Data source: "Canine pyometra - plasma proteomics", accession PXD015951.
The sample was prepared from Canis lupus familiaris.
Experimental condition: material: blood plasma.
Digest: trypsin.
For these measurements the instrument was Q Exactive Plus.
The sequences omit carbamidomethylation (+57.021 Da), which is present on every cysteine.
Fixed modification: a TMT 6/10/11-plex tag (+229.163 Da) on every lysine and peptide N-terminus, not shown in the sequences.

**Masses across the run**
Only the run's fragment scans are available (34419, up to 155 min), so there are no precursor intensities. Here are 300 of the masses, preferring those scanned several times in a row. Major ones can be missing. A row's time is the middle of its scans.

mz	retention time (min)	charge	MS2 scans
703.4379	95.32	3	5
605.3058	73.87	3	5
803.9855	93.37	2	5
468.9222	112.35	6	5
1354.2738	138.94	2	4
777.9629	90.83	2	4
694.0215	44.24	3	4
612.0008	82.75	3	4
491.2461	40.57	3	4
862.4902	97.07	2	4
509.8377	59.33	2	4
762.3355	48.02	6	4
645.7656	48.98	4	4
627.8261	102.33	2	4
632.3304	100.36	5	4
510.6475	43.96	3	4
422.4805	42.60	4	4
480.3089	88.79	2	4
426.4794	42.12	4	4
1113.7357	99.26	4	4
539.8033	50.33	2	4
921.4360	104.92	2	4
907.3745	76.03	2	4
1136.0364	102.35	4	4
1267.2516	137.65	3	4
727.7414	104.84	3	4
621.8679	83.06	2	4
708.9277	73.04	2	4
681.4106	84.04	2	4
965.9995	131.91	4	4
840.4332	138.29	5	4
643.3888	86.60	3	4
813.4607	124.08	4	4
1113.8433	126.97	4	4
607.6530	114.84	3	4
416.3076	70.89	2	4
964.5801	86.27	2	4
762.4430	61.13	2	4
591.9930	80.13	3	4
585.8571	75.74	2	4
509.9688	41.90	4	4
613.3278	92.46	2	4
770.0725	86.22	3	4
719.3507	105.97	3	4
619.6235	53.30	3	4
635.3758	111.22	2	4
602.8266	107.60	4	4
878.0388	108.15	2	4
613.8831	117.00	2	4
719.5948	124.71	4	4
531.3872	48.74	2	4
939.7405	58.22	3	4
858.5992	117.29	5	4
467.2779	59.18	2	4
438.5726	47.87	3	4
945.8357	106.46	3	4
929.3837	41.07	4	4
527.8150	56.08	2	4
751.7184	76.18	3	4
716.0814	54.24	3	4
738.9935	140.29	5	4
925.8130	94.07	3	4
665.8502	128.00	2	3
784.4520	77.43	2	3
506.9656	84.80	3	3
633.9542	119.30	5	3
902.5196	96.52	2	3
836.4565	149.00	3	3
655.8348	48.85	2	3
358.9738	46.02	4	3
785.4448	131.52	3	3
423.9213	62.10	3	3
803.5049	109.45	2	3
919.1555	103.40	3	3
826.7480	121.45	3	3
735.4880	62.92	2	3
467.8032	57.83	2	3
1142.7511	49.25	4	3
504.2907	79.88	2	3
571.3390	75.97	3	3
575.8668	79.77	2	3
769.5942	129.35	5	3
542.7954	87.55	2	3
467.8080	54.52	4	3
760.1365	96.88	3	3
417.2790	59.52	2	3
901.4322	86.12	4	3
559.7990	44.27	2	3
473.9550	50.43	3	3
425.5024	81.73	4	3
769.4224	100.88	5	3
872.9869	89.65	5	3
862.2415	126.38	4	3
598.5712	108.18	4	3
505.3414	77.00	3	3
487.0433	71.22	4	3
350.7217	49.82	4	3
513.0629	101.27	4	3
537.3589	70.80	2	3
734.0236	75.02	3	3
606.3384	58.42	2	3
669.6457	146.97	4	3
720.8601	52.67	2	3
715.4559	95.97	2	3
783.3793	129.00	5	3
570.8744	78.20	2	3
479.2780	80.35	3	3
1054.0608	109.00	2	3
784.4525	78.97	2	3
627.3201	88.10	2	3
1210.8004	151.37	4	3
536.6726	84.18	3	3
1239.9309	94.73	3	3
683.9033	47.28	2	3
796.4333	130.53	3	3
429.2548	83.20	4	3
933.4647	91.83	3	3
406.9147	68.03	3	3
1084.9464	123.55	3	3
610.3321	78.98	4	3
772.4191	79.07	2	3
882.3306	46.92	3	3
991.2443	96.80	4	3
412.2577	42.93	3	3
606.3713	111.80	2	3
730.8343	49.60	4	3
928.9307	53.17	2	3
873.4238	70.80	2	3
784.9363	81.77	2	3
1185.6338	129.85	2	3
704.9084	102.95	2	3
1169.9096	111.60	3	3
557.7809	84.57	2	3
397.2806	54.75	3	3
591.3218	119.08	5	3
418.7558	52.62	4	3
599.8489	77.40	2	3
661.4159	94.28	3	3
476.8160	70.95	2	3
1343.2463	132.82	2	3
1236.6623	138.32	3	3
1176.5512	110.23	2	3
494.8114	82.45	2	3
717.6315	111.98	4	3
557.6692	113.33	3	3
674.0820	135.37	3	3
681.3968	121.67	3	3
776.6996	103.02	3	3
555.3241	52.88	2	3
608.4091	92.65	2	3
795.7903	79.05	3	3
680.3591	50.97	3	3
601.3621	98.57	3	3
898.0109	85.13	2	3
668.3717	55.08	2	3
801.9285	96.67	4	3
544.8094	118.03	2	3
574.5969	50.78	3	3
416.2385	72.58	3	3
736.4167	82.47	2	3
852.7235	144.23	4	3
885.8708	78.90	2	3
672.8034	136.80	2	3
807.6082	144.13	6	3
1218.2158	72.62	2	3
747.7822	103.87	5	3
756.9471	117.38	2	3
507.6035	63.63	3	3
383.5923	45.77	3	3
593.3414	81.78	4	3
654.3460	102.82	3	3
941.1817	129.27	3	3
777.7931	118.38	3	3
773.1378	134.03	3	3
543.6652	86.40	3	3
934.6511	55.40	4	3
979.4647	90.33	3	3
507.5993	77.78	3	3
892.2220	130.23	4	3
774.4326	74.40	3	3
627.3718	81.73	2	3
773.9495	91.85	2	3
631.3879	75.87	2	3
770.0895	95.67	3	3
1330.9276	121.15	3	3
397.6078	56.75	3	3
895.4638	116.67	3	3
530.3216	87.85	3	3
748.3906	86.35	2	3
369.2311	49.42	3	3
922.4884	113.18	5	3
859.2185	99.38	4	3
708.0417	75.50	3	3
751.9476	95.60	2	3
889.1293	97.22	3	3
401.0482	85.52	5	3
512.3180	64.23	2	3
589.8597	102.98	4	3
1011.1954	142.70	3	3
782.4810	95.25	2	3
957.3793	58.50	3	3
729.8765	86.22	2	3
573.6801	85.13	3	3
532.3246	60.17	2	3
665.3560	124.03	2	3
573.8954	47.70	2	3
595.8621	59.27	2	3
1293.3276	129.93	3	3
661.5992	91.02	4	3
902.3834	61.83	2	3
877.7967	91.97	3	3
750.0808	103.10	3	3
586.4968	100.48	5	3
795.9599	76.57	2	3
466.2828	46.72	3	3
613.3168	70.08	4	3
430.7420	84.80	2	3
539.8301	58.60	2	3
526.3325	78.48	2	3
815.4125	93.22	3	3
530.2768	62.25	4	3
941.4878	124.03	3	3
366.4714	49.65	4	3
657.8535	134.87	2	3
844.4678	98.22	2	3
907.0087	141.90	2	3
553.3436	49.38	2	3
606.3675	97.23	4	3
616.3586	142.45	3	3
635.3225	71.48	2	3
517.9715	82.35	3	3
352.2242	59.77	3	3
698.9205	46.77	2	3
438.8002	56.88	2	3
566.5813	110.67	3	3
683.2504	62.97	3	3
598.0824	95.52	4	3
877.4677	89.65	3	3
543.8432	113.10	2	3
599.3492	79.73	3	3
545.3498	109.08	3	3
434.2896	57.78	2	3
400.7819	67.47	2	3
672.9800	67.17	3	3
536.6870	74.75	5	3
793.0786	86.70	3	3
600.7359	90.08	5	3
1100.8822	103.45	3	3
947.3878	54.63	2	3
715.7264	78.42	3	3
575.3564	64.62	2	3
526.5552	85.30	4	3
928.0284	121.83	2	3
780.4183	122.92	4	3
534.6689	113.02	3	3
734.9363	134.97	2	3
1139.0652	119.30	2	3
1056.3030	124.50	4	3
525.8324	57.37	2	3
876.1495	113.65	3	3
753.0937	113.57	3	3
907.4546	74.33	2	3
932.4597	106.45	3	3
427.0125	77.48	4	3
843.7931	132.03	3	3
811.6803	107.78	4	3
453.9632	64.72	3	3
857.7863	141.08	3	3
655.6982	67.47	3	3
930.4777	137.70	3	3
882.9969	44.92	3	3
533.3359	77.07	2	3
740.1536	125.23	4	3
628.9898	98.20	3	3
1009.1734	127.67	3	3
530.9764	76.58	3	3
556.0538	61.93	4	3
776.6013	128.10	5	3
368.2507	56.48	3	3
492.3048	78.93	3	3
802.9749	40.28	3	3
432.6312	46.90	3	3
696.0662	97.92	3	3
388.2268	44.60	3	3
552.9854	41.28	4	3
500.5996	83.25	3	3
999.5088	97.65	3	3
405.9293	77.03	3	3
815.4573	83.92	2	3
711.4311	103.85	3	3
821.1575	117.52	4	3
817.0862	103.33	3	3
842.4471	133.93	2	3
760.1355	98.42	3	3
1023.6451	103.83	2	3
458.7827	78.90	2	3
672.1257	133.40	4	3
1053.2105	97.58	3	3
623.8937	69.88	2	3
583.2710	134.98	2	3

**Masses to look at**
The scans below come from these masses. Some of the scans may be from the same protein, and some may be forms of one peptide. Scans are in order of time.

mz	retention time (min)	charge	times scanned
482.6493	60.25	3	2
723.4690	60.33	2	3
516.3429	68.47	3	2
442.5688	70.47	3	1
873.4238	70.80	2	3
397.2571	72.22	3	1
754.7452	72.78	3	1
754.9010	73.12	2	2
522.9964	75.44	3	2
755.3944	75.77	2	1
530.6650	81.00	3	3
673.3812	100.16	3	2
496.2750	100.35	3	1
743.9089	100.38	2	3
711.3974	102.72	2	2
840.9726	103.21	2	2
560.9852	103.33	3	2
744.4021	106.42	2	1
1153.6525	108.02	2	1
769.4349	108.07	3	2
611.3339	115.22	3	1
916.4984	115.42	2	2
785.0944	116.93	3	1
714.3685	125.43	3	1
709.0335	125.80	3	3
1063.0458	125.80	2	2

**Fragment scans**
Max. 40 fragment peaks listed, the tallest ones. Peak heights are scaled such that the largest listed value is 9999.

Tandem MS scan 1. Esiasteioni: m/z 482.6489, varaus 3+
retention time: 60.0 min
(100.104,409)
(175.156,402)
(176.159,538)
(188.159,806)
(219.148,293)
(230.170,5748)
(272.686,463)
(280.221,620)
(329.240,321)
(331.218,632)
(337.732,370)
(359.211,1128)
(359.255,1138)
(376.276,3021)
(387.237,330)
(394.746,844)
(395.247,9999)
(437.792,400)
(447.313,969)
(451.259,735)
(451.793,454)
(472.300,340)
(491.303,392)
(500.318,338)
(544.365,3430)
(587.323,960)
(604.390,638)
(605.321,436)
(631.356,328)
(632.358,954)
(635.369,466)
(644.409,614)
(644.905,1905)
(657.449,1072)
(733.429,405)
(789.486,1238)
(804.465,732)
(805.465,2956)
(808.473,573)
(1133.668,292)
Marked peaks:
* 376.276 = y1 +K
* 447.313 = y2 +A
* 544.365 = y3 +P
* 272.686 = y3^2
* 657.449 = y4 +I
* 337.732 = b2^2 +KS
* 789.486 = b3 +D
* 395.247 = b3^2
* 451.793 = b4^2 +I
* 500.318 = b5^2 +P
* 230.170 = tag ion
Proposed peptides:
1. KSDIPAK (prob. 99%)
Protein: Apolipoprotein C-I (APOC1, P56595)

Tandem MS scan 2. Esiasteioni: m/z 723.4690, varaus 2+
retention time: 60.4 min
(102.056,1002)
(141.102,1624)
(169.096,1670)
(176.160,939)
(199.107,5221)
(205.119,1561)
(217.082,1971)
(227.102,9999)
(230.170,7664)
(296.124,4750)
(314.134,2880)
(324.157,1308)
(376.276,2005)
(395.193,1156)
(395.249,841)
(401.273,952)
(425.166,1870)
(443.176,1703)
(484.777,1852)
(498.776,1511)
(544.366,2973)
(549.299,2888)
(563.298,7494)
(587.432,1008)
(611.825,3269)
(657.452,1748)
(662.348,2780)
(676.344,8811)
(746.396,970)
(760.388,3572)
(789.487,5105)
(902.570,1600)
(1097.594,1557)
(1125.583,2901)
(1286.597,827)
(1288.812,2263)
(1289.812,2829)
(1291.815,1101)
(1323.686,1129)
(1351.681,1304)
Same neutral mass as scan 1, in a different charge state and at about the same time. Recurring here: scan 1's b3, y1, y3 and y4.
Marked peaks:
* 376.276 = y1 +K
* 544.366 = y3 +PA
* 657.452 = y4 +I
* 587.432 = b1 +K
* 789.487 = b3 +SD
* 902.570 = b4 +I
* 230.170 = tag ion
Proposed peptides:
1. KSDIPAK (prob. 90%)
Protein: Apolipoprotein C-I (APOC1, P56595)

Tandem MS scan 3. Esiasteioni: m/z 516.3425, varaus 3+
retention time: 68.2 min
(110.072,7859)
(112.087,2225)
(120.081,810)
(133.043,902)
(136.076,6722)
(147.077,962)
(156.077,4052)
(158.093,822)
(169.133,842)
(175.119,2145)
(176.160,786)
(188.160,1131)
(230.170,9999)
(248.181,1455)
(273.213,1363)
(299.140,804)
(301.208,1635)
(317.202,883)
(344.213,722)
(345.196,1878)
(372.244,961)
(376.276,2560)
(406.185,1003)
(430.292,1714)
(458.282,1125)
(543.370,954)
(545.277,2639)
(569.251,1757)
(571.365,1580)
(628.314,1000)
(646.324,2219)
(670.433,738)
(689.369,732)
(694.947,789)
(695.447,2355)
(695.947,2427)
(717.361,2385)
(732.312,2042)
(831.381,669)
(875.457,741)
Marked peaks:
* 376.276 = y1 +K
* 301.208 = b1 +A
* 372.244 = b2 +A
* 273.213 = a1
* 230.170 = tag ion
Proposed peptides:
1. AAIESIKK (prob. 90%)
Protein: Apolipoprotein C-I (APOC1, P56595)
Likely co-fragmented peptide: AEDTAVYYCAR (3+), giving y1 175.119, y3 406.185, b3 545.277, y4 569.251, b4 646.324, b5 717.361, y5 732.312, y6 831.381

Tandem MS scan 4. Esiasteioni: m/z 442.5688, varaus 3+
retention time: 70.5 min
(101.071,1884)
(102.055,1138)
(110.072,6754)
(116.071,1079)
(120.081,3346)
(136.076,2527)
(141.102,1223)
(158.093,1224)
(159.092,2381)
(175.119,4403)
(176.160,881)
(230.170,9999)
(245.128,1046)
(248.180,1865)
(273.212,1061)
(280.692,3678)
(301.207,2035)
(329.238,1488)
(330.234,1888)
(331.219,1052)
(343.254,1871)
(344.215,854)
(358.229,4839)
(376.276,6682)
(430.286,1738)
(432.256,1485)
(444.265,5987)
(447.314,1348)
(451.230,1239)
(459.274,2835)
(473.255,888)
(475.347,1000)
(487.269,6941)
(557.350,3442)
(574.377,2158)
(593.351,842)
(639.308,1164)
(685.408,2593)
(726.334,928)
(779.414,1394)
Marked peaks:
* 175.119 = y1 +R
* 451.230 = y3 +FE
* 639.308 = y5 +ST
* 726.334 = y6 +S
* 301.207 = b1 +A
* 358.229 = b2 +G
* 487.269 = b3 +E
* 158.093 = y1-NH3
* 273.212 = a1
* 330.234 = a2
* 459.274 = a3
* 102.055 = imm(E)
* 120.081 = imm(F)
* 230.170 = tag ion
Proposed peptides:
1. AGEISSTFER (prob. 99%)
Protein: Apolipoprotein C-I (APOC1, P56595)

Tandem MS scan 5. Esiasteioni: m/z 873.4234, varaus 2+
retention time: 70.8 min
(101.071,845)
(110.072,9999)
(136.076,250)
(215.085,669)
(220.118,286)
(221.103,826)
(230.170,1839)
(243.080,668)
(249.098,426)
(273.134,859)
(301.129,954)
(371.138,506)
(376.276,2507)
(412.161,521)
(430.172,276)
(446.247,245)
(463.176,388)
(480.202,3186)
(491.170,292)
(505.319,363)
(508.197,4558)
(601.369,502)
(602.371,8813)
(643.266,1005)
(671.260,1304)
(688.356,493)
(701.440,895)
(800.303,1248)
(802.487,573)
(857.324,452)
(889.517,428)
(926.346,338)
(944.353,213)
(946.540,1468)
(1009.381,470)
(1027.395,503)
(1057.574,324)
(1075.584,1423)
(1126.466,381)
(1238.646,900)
Marked peaks: none
Proposed peptides: unidentified

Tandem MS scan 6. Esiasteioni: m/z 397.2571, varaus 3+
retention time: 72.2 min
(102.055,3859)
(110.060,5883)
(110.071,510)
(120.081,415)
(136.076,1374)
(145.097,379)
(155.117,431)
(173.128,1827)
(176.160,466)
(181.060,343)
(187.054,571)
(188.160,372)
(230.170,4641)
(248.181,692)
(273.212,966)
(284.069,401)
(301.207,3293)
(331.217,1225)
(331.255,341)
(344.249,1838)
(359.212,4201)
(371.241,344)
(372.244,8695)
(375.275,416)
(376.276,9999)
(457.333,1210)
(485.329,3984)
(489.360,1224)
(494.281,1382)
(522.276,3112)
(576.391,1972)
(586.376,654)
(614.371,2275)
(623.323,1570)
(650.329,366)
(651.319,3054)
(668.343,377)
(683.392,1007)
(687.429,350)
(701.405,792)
Against scan 3, the neutral mass is about 357.26 Da lighter. Recurring here: that scan's b1, b2 and y1.
Marked peaks:
* 376.276 = y1 +K
* 489.360 = y2 +I
* 576.391 = y3 +S
* 301.207 = b1 +A
* 372.244 = b2 +A
* 485.329 = b3 +I
* 614.371 = b4 +E
* 701.405 = b5 +S
* 687.429 = y4-H2O
* 683.392 = b5-H2O
* 273.212 = a1
* 344.249 = a2
* 457.333 = a3
* 586.376 = a4
* 102.055 = imm(E)
* 230.170 = tag ion
Proposed peptides:
1. AAIESIK (prob. 99%)
Protein: Apolipoprotein C-I (APOC1, P56595)

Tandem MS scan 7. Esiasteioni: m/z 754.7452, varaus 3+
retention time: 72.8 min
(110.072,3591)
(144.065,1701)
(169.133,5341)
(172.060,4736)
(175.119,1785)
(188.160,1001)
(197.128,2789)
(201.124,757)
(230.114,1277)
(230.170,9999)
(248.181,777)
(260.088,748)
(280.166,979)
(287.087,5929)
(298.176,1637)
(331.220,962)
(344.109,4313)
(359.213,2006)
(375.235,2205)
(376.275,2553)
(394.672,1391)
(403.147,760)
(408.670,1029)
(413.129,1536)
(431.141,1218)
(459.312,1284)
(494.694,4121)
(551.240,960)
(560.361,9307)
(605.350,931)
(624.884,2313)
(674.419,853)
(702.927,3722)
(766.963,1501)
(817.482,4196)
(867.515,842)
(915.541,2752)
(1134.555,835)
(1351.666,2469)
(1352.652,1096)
Marked peaks:
* 376.275 = y1 +K
* 359.213 = b1 +E
* 605.350 = b3 +VF
* 331.220 = a1
* 110.072 = imm(H)
* 230.170 = tag ion
Proposed peptides:
1. EVFTN[+0.9840]EADLSRVTGHK (prob. 20%)
2. NLLRERGHM[+15.9949]LENHIER (prob. 15%)
3. EVFTNEADLSRVTGHK via the M+1 peak (prob. 5%)
4. another sequence or form (prob. 60%)
Protein: Serpin family A member 3 (SERPINA3, A0A8P0NIS8), if the peptide is right

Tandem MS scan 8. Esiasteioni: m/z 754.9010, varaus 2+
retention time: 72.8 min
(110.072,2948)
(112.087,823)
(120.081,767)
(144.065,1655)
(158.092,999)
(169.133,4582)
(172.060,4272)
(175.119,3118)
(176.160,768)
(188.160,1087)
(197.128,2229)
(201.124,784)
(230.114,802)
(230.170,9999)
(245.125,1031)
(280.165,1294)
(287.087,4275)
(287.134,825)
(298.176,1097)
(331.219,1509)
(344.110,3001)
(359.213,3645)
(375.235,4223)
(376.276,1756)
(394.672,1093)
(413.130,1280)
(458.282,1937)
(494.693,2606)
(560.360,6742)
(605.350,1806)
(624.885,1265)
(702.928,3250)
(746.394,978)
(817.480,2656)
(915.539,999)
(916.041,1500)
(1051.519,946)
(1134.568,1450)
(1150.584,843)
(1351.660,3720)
Marked peaks:
* 175.119 = y1 +R
* 375.235 = y3 +LS
* 1051.519 = y9
* 1150.584 = y10 +V
* 359.213 = b1 +E
* 458.282 = b2 +V
* 605.350 = b3 +F
* 1134.568 = b8
* 158.092 = y1-NH3
* 245.125 = y2-NH3
* 331.219 = a1
* 112.087 = imm(R-NH3)
* 120.081 = imm(F)
* 230.170 = tag ion
Proposed peptides:
1. EVFTNQADLSR (prob. 99%)
Protein: a variant or close relative of Serpin family A member 3 (SERPINA3, A0A8P0NIS8)

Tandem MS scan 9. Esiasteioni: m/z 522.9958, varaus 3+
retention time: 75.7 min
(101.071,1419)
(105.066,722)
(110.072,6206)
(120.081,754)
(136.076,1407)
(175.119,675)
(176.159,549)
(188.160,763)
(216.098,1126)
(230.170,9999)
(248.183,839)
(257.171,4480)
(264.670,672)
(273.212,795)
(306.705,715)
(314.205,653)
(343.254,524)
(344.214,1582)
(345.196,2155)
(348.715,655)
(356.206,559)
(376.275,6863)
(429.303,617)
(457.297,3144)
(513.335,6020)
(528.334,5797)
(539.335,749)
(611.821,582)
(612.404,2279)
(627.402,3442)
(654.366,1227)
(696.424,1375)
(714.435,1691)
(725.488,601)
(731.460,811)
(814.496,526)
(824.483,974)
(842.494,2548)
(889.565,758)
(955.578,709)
Marked peaks:
* 376.275 = y1 +K
* 513.335 = y2 +H
* 257.171 = y2^2
* 612.404 = y3 +V
* 306.705 = y3^2
* 725.488 = y4 +I
* 344.214 = b1 +N
* 457.297 = b2 +L
* 528.334 = b3 +A
* 627.402 = b4 +V
* 714.435 = b5 +S
* 842.494 = b6 +Q
* 955.578 = b7 +I
* 696.424 = b5-H2O
* 824.483 = b6-H2O
* 429.303 = a2
* 814.496 = a6
* 216.098 = SQ internal
* 101.071 = imm(Q)
* 110.072 = imm(H)
* 230.170 = tag ion
Proposed peptides:
1. NLAVSQIVHK (prob. 99%)
Protein: Serpin family A member 3 (SERPINA3, A0A8P0NIS8)

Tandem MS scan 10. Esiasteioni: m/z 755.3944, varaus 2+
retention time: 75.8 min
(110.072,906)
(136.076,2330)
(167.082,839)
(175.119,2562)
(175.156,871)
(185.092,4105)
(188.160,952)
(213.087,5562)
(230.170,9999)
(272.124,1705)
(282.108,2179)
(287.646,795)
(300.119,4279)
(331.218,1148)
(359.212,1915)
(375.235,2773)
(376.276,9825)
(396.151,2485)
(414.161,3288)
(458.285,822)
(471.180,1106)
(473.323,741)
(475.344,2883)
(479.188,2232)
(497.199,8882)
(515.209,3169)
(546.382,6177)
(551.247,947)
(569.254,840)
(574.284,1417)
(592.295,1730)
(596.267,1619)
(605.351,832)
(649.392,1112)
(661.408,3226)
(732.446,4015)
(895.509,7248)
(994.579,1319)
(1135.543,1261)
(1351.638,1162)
Marked peaks:
* 175.119 = y1 +R
* 375.235 = y3 +LS
* 359.212 = b1 +E
* 458.285 = b2 +V
* 605.351 = b3 +F
* 1135.543 = b8
* 331.218 = a1
* 230.170 = tag ion
Proposed peptides:
1. EVFTNEADLSR (prob. 90%)
Protein: Serpin family A member 3 (SERPINA3, A0A8P0NIS8)

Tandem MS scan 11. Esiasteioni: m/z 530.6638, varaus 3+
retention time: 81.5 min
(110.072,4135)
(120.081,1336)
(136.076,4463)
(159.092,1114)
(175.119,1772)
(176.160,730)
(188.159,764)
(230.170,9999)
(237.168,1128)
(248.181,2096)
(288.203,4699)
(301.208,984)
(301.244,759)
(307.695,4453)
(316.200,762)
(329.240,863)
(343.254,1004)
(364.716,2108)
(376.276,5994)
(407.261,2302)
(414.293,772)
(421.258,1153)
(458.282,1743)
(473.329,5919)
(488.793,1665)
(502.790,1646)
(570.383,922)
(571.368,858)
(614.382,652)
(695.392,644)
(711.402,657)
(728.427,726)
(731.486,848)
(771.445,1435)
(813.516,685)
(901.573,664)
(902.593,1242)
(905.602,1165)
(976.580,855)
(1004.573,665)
Marked peaks:
* 376.276 = y1 +K
* 473.329 = y2 +P
* 237.168 = y2^2
* 614.382 = b3 +RID
* 307.695 = b3^2
* 728.427 = b4 +N
* 364.716 = b4^2
* 421.258 = b5^2 +L
* 1004.573 = b6 +Y
* 502.790 = b6^2
* 711.402 = b4-NH3
* 976.580 = a6
* 136.076 = imm(Y)
* 230.170 = tag ion
Proposed peptides:
1. RIDNLYLPK (prob. 99%)
Protein: Serpin family A member 3 (SERPINA3, A0A8P0NIS8)

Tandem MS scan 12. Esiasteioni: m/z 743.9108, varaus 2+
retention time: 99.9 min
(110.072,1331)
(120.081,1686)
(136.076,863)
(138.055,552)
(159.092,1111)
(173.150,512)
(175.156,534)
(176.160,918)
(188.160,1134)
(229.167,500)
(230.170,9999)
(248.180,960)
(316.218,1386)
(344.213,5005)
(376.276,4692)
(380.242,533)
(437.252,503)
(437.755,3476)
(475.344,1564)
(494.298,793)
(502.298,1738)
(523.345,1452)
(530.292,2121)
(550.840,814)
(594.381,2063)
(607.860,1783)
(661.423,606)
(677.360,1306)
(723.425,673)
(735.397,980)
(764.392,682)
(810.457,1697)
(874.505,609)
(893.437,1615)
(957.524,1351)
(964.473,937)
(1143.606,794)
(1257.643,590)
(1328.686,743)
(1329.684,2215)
Marked peaks:
* 376.276 = y1 +K
* 523.345 = y2 +F
* 594.381 = y3 +A
* 723.425 = y4 +E
* 810.457 = y5 +S
* 957.524 = y6 +F
* 1143.606 = y7 +W
* 344.213 = b1 +N
* 530.292 = b2 +W
* 677.360 = b3 +F
* 764.392 = b4 +S
* 893.437 = b5 +E
* 964.473 = b6 +A
* 316.218 = a1
* 502.298 = a2
* 735.397 = precursor-NH3^2
* 120.081 = imm(F)
* 159.092 = imm(W)
* 230.170 = tag ion
Proposed peptides:
1. NWFSEAFK (prob. 99%)
Protein: Apolipoprotein C-I (APOC1, P56595)

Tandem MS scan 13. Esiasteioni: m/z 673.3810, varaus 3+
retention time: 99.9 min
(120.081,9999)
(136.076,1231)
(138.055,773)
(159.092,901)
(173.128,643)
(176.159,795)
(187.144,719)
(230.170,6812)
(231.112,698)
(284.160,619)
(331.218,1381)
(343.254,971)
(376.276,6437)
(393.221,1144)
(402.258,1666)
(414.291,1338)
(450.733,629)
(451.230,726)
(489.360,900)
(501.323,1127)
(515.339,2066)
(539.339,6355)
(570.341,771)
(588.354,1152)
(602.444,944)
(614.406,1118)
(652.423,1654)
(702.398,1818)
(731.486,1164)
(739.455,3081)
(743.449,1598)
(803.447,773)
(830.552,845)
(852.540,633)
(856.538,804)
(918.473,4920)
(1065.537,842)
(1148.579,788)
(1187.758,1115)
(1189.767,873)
Marked peaks:
* 376.276 = y1 +K
* 539.339 = y2 +Y
* 652.423 = y3 +L
* 739.455 = y4 +S
* 852.540 = y5 +L
* 343.254 = b1 +L
* 414.291 = b2 +A
* 501.323 = b3 +S
* 588.354 = b4 +S
* 702.398 = b5 +N
* 803.447 = b6 +T
* 918.473 = b7 +D
* 1065.537 = b8 +F
* 570.341 = b4-H2O
* 1148.579 = b9-H2O
* 120.081 = imm(F)
* 136.076 = imm(Y)
* 230.170 = tag ion
Proposed peptides:
1. LASSNTDFTLSLYK (prob. 99%)
Protein: Serpin family A member 3 (SERPINA3, A0A8P0NIS8)

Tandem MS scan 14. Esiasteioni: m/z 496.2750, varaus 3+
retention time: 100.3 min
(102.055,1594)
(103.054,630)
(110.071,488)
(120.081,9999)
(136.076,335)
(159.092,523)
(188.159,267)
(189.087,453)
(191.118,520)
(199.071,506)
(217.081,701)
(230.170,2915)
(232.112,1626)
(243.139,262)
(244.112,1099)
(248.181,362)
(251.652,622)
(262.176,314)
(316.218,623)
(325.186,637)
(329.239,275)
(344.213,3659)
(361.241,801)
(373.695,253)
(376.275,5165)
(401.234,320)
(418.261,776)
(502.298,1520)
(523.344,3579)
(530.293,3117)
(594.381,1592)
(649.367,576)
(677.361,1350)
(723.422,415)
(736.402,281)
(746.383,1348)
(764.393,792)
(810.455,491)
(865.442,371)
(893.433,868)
The same neutral mass as scan 12, in a different charge state and at about the same time. The peaks in common include that scan's b3, b4, b5, y1, y2, y3, y4 and y5.
Marked peaks:
* 376.275 = y1 +K
* 523.344 = y2 +F
* 262.176 = y2^2
* 594.381 = y3 +A
* 723.422 = y4 +E
* 810.455 = y5 +S
* 344.213 = b1 +N
* 530.293 = b2 +W
* 677.361 = b3 +F
* 764.393 = b4 +S
* 893.433 = b5 +E
* 746.383 = b4-H2O
* 316.218 = a1
* 502.298 = a2
* 649.367 = a3
* 736.402 = a4
* 865.442 = a5
* 189.087 = SE-CO internal
* 199.071 = SE-H2O internal
* 217.081 = SE internal
* 102.055 = imm(E)
* 120.081 = imm(F)
* 159.092 = imm(W)
* 230.170 = tag ion
Proposed peptides:
1. NWFSEAFK (prob. 99%)
Protein: Apolipoprotein C-I (APOC1, P56595)

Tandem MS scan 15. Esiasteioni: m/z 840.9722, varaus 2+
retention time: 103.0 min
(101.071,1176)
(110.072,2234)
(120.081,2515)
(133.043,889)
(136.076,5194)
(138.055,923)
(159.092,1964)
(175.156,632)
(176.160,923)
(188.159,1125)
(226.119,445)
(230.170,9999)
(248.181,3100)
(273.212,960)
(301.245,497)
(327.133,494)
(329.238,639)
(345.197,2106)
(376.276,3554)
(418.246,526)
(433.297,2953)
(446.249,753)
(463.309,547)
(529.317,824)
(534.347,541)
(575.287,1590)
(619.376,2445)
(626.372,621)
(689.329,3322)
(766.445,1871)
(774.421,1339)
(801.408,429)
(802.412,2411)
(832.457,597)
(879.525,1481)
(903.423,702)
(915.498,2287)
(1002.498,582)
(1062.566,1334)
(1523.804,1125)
Marked peaks:
* 376.276 = y1 +K
* 433.297 = y2 +G
* 619.376 = y3 +W
* 766.445 = y4 +F
* 879.525 = y5 +L
* 345.197 = b1 +D
* 446.249 = b2 +T
* 575.287 = b3 +E
* 689.329 = b4 +N
* 802.412 = b5 +I
* 915.498 = b6 +L
* 1062.566 = b7 +F
* 418.246 = a2
* 774.421 = a5
* 832.457 = precursor-NH3^2
* 120.081 = imm(F)
* 159.092 = imm(W)
* 230.170 = tag ion
Proposed peptides:
1. DTENILFWGK (prob. 99%)
Protein: Serpin family A member 3 (SERPINA3, A0A8P0NIS8)

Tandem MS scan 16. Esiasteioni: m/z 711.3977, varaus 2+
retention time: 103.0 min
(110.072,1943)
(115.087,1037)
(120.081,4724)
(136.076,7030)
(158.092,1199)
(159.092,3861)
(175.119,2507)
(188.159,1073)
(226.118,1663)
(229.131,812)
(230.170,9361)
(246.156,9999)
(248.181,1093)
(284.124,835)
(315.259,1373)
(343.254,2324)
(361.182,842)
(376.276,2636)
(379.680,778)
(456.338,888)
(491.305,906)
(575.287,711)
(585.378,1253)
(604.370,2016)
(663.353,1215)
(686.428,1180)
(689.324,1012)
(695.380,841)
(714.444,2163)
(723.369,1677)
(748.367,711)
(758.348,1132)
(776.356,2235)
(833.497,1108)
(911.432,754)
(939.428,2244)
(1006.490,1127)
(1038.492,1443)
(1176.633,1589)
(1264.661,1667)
Marked peaks:
* 175.119 = y1 +R
* 246.156 = y2 +A
* 361.182 = y3 +D
* 343.254 = b1 +L
* 456.338 = b2 +L
* 585.378 = b3 +E
* 686.428 = b4 +T
* 833.497 = b5 +F
* 1176.633 = b8 +VED
* 158.092 = y1-NH3
* 229.131 = y2-NH3
* 315.259 = a1
* 120.081 = imm(F)
* 230.170 = tag ion
Proposed peptides:
1. LLETFVEDAR (prob. 99%)
Protein: Serpin family A member 3 (SERPINA3, A0A8P0NIS8)
Likely co-fragmented peptide: ESENSYVILFPQLQKPMK (4+), giving y1 376.276, b3 575.287, y3 604.370, b6 939.428, b7 1038.492, b9 1264.661

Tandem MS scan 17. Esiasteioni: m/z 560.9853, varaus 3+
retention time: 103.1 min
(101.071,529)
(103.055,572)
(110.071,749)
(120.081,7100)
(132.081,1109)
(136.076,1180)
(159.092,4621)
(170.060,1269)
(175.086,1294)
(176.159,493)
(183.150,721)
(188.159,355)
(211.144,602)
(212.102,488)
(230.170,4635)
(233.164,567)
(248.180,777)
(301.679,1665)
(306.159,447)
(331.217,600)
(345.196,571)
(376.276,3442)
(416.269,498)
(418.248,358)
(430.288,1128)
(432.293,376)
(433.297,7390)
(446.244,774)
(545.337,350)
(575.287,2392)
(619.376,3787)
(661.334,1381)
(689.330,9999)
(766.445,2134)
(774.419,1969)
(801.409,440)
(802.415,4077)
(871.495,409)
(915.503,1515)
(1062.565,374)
The same neutral mass as scan 15, in a different charge state and at about the same time. Shared peaks include that scan's b4, b5, b6, b7, y1, y2, y3 and y4.
Marked peaks:
* 376.276 = y1 +K
* 433.297 = y2 +G
* 619.376 = y3 +W
* 766.445 = y4 +F
* 345.196 = b1 +D
* 446.244 = b2 +T
* 575.287 = b3 +E
* 689.330 = b4 +N
* 802.415 = b5 +I
* 915.503 = b6 +L
* 1062.565 = b7 +F
* 416.269 = y2-NH3
* 301.679 = y3-NH3^2
* 418.248 = a2
* 661.334 = a4
* 774.419 = a5
* 120.081 = imm(F)
* 159.092 = imm(W)
* 230.170 = tag ion
Proposed peptides:
1. DTENILFWGK (prob. 99%)
Protein: Serpin family A member 3 (SERPINA3, A0A8P0NIS8)

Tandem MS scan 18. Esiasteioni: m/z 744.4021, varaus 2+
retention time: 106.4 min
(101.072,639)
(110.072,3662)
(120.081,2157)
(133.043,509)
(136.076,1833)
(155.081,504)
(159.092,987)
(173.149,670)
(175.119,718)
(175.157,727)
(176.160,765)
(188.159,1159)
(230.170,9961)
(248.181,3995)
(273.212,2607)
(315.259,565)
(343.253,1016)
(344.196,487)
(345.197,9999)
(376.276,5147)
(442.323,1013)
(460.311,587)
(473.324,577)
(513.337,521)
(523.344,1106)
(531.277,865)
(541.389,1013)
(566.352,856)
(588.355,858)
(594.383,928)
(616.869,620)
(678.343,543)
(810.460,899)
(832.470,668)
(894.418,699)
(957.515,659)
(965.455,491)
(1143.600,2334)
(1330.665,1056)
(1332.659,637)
Relative to scan 12, this peptide measures about 0.98 Da heavier. Shared peaks include scan 12's y1, y2, y3, y5, y6 and y7. Moved by the same mass: that scan's b1 to 345.197, b2 to 531.277, b3 to 678.343, b5 to 894.418, b6 to 965.455.
Marked peaks:
* 376.276 = y1 +K
* 523.344 = y2 +F
* 594.383 = y3 +A
* 810.460 = y5 +SE
* 957.515 = y6 +F
* 1143.600 = y7 +W
* 345.197 = b1 +N[+0.9840]
* 531.277 = b2 +W
* 678.343 = b3 +F
* 894.418 = b5 +SE
* 965.455 = b6 +A
* 120.081 = imm(F)
* 159.092 = imm(W)
* 230.170 = tag ion
Proposed peptides:
1. N[+0.9840]WFSEAFK (prob. 99%)
Protein: Apolipoprotein C-I (APOC1, P56595)

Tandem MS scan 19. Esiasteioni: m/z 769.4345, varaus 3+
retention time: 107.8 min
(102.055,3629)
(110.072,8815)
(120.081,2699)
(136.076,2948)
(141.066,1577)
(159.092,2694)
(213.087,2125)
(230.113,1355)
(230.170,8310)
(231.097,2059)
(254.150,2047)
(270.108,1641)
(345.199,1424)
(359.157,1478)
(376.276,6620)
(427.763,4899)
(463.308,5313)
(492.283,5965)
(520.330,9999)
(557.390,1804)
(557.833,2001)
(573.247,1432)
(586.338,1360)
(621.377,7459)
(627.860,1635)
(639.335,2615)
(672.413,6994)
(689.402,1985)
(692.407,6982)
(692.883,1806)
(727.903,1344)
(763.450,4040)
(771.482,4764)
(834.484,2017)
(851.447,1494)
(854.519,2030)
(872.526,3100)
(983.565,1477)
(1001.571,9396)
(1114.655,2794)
Marked peaks:
* 376.276 = y1 +K
* 463.308 = y2 +S
* 520.330 = y3 +G
* 621.377 = y4 +T
* 692.407 = y5 +A
* 763.450 = y6 +A
* 834.484 = y7 +A
* 557.390 = b3 +TLL
* 672.413 = b4 +D
* 771.482 = b5 +V
* 872.526 = b6 +T
* 1001.571 = b7 +E
* 1114.655 = b8 +L
* 854.519 = b6-H2O
* 983.565 = b7-H2O
* 213.087 = TE-H2O internal
* 230.113 = ATG internal
* 231.097 = TE internal
* 359.157 = GTEA internal
* 102.055 = imm(E)
* 230.170 = tag ion
Proposed peptides:
1. TLLDVTELGTEAAAATGSK (prob. 99%)
Protein: Serpin family A member 3 (SERPINA3, A0A8P0NIS8)

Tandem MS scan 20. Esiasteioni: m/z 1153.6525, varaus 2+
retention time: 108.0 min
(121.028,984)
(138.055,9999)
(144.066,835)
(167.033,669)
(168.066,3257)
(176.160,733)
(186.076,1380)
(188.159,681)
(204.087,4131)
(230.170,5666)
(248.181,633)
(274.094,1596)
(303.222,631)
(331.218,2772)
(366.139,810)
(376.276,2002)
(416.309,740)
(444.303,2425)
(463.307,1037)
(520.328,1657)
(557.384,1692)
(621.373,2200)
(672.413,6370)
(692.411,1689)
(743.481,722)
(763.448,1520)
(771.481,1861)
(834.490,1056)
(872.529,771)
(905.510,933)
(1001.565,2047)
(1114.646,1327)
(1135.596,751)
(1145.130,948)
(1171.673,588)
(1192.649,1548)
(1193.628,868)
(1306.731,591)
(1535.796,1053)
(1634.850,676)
Same neutral mass as scan 19, in a different charge state and at about the same time. The peaks in common include scan 19's b8, y1, y2, y3, y4, y5, y6 and y7.
Marked peaks:
* 376.276 = y1 +K
* 463.307 = y2 +S
* 520.328 = y3 +G
* 621.373 = y4 +T
* 692.411 = y5 +A
* 763.448 = y6 +A
* 834.490 = y7 +A
* 905.510 = y8 +A
* 1135.596 = y10 +TE
* 1192.649 = y11 +G
* 1535.796 = y14 +TEL
* 1634.850 = y15 +V
* 331.218 = b1 +T
* 444.303 = b2 +L
* 557.384 = b3 +L
* 672.413 = b4 +D
* 771.481 = b5 +V
* 872.529 = b6 +T
* 1001.565 = b7 +E
* 1114.646 = b8 +L
* 1171.673 = b9 +G
* 303.222 = a1
* 416.309 = a2
* 743.481 = a5
* 1145.130 = precursor-NH3^2
* 230.170 = tag ion
Proposed peptides:
1. TLLDVTELGTEAAAATGSK (prob. 99%)
Protein: Serpin family A member 3 (SERPINA3, A0A8P0NIS8)

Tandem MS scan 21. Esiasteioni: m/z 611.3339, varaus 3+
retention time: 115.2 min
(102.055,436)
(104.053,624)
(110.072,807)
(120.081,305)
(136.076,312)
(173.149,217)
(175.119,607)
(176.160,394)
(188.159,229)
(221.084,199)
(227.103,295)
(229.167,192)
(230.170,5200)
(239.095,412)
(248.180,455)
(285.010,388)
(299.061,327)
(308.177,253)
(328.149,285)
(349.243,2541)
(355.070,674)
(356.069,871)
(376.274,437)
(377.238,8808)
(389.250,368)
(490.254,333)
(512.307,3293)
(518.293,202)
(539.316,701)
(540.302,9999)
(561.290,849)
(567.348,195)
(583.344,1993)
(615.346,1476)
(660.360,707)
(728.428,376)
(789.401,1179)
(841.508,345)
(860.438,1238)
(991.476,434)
Marked peaks:
* 175.119 = y1 +R
* 389.250 = y3 +TL
* 518.293 = y4 +E
* 615.346 = y5 +P
* 308.177 = y5^2
* 728.428 = y6 +L
* 841.508 = y7 +L
* 490.254 = b2 +ME
* 561.290 = b3 +A
* 660.360 = b4 +V
* 789.401 = b5 +E
* 860.438 = b6 +A
* 991.476 = b7 +M
* 102.055 = imm(E)
* 104.053 = imm(M)
* 230.170 = tag ion
Proposed peptides:
1. MEAVEAMLLPETLR (prob. 99%)
Protein: Serpin family A member 3 (SERPINA3, A0A8P0NIS8)

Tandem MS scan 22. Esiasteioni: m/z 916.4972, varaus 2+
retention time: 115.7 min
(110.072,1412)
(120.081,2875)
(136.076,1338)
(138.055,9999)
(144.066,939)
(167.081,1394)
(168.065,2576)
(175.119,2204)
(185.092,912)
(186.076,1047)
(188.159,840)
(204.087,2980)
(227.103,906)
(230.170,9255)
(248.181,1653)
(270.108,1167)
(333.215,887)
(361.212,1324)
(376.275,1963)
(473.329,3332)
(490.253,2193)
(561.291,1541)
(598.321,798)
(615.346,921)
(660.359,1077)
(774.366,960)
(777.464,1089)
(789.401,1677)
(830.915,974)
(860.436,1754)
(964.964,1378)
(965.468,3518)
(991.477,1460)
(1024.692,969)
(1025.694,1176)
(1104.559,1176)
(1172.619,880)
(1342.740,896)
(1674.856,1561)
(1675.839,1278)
Same neutral mass as scan 21, at another charge and at about the same time. Shared peaks include that scan's b2, b3, b4, b5, b6, b7, y1 and y5.
Marked peaks:
* 175.119 = y1 +R
* 615.346 = y5
* 1342.740 = y12
* 361.212 = b1 +M
* 490.253 = b2 +E
* 561.291 = b3 +A
* 660.359 = b4 +V
* 789.401 = b5 +E
* 860.436 = b6 +A
* 991.477 = b7 +M
* 1104.559 = b8 +L
* 598.321 = y5-NH3
* 333.215 = a1
* 230.170 = tag ion
Proposed peptides:
1. MEAVEAMLLPETLR (prob. 99%)
Protein: Serpin family A member 3 (SERPINA3, A0A8P0NIS8)

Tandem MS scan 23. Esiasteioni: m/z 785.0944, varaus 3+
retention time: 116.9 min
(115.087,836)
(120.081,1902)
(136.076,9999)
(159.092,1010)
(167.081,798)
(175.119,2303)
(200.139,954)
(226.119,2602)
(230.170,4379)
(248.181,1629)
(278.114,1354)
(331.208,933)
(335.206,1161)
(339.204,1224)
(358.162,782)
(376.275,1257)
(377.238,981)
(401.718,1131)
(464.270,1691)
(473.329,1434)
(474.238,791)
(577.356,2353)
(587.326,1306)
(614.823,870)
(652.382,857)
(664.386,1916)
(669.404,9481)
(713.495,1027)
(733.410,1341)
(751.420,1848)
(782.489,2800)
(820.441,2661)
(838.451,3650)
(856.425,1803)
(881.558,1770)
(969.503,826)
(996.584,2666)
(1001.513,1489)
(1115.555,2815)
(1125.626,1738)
Marked peaks:
* 175.119 = y1 +R
* 331.208 = y3 +GV
* 669.404 = y6 +PQL
* 335.206 = y6^2
* 782.489 = y7 +L
* 881.558 = y8 +V
* 996.584 = y9 +D
* 1125.626 = y10 +E
* 377.238 = b1 +F
* 464.270 = b2 +S
* 577.356 = b3 +I
* 664.386 = b4 +S
* 751.420 = b5 +S
* 838.451 = b6 +S
* 1001.513 = b7 +Y
* 1115.555 = b8 +N
* 652.382 = y6-NH3
* 733.410 = b5-H2O
* 820.441 = b6-H2O
* 226.119 = PQ internal
* 278.114 = YN internal
* 339.204 = LPQ internal
* 358.162 = LED internal
* 120.081 = imm(F)
* 136.076 = imm(Y)
* 230.170 = tag ion
Proposed peptides:
1. FSISSSYNLEDVLPQLGVR (prob. 99%)
Protein: Serpin family A member 3 (SERPINA3, A0A8P0NIS8)

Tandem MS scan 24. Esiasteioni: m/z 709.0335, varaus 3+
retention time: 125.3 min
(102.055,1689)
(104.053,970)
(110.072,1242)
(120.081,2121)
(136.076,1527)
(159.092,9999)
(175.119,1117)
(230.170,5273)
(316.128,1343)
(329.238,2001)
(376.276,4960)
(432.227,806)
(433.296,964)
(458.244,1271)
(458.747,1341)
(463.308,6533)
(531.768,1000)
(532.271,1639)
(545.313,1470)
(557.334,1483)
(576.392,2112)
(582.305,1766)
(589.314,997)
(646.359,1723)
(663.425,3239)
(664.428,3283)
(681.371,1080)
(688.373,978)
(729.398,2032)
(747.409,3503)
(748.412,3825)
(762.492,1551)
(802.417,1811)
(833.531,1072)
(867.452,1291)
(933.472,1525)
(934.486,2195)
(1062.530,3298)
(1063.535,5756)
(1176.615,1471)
Marked peaks:
* 175.119 = y1 +R
* 582.305 = y4 +PYF
* 681.371 = y5 +V
* 867.452 = y6 +W
* 329.238 = b1 +V
* 557.334 = b3 +PM
* 688.373 = b4 +M
* 802.417 = b5 +N
* 1063.535 = y8-H2O
* 532.271 = y8-H2O^2
* 102.055 = imm(E)
* 104.053 = imm(M)
* 120.081 = imm(F)
* 136.076 = imm(Y)
* 159.092 = imm(W)
* 230.170 = tag ion
Proposed peptides:
1. VPMMNLEDVWVPYFR (prob. 99%)
Protein: Serpin family A member 3 (SERPINA3, A0A8P0NIS8)
Likely co-fragmented peptide: DSITTWEILAVSLSK (3+), giving y1 376.276, b2 432.227, y2 463.308, b3 545.313, y3 576.392, b4 646.359, y4 663.425, b5 747.409, y5 762.492, y6 833.531, b7 1062.530

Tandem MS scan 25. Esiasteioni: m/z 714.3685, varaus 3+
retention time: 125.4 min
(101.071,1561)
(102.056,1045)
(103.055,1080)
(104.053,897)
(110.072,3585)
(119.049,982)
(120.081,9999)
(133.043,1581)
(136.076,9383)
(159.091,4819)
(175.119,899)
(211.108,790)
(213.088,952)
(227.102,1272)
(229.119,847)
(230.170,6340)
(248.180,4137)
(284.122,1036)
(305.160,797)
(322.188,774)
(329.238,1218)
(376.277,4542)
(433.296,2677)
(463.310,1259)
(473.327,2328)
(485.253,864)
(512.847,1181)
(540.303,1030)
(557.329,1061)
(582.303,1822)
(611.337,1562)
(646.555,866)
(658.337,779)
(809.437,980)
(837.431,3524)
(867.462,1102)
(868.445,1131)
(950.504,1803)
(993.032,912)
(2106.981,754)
Relative to scan 24, the neutral mass is about 16.01 Da heavier. Shared peaks include scan 24's b1, b3, y1, y4 and y6.
Marked peaks:
* 175.119 = y1 +R
* 322.188 = y2 +F
* 485.253 = y3 +Y
* 582.303 = y4 +P
* 867.462 = y6 +WV
* 329.238 = b1 +V
* 557.329 = b3 +PM
* 305.160 = y2-NH3
* 102.056 = imm(E)
* 104.053 = imm(M)
* 120.081 = imm(F)
* 136.076 = imm(Y)
* 159.091 = imm(W)
* 230.170 = tag ion
Proposed peptides:
1. VPMM[+15.9949]NLEDVWVPYFR (prob. 60%)
2. another sequence or form (prob. 40%)
Protein: Serpin family A member 3 (SERPINA3, A0A8P0NIS8), if the peptide is right

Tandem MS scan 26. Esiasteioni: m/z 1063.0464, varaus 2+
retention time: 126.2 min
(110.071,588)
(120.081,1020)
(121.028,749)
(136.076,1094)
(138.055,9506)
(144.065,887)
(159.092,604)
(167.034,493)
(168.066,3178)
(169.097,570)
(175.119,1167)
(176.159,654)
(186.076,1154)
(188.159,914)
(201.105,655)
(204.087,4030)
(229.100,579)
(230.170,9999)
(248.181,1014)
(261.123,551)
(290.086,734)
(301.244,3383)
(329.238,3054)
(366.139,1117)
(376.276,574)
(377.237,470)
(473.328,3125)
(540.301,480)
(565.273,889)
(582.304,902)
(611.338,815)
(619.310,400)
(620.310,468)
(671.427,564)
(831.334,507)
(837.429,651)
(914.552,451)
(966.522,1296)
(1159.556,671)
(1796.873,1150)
The same neutral mass as scan 24, in a different charge state. The peaks in common include scan 24's b1, y1 and y4.
Marked peaks:
* 175.119 = y1 +R
* 582.304 = y4 +PYF
* 966.522 = y7 +VWV
* 329.238 = b1 +V
* 565.273 = y4-NH3
* 301.244 = a1
* 120.081 = imm(F)
* 136.076 = imm(Y)
* 159.092 = imm(W)
* 230.170 = tag ion
Proposed peptides:
1. VPMMNLEDVWVPYFR (prob. 90%)
Protein: Serpin family A member 3 (SERPINA3, A0A8P0NIS8)

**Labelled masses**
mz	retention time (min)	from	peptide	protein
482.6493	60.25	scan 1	KSDIPAK	APOC1
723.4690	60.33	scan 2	KSDIPAK	APOC1
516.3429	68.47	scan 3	AAIESIKK	APOC1
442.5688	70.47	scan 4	AGEISSTFER	APOC1
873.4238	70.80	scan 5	unassigned	-
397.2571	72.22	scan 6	AAIESIK	APOC1
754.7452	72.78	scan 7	EVFTN[+0.9840]EADLSRVTGHK (only a guess)	SERPINA3, if the peptide is right
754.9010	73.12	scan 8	EVFTNQADLSR	a variant or close relative of SERPINA3
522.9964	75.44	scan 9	NLAVSQIVHK	SERPINA3
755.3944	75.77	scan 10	EVFTNEADLSR	SERPINA3
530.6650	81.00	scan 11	RIDNLYLPK	SERPINA3
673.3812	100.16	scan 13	LASSNTDFTLSLYK	SERPINA3
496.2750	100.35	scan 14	NWFSEAFK	APOC1
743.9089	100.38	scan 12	NWFSEAFK	APOC1
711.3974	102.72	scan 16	LLETFVEDAR	SERPINA3
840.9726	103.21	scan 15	DTENILFWGK	SERPINA3
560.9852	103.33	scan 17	DTENILFWGK	SERPINA3
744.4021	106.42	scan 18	N[+0.9840]WFSEAFK	APOC1
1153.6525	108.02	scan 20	TLLDVTELGTEAAAATGSK	SERPINA3
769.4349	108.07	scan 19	TLLDVTELGTEAAAATGSK	SERPINA3
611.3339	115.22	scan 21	MEAVEAMLLPETLR	SERPINA3
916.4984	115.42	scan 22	MEAVEAMLLPETLR	SERPINA3
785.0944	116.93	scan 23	FSISSSYNLEDVLPQLGVR	SERPINA3
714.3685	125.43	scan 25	VPMM[+15.9949]NLEDVWVPYFR (uncertain)	SERPINA3, if the peptide is right
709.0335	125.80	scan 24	VPMMNLEDVWVPYFR	SERPINA3
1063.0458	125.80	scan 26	VPMMNLEDVWVPYFR	SERPINA3

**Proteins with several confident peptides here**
- Scans 1, 2, 3, 4, 6, 12, 14 and 18: 5 peptides of Apolipoprotein C-I (APOC1, P56595). These scans cover residues 27-36, 54-67 and 70-77 of its 88 residues.
- Scans 8, 9, 10, 11, 13, 15, 16, 17, 19, 20, 21, 22, 23, 24 and 26: 11 peptides of Serpin family A member 3 (SERPINA3, A0A8P0NIS8) or of its close relatives. Scans 7 and 25 may belong here too.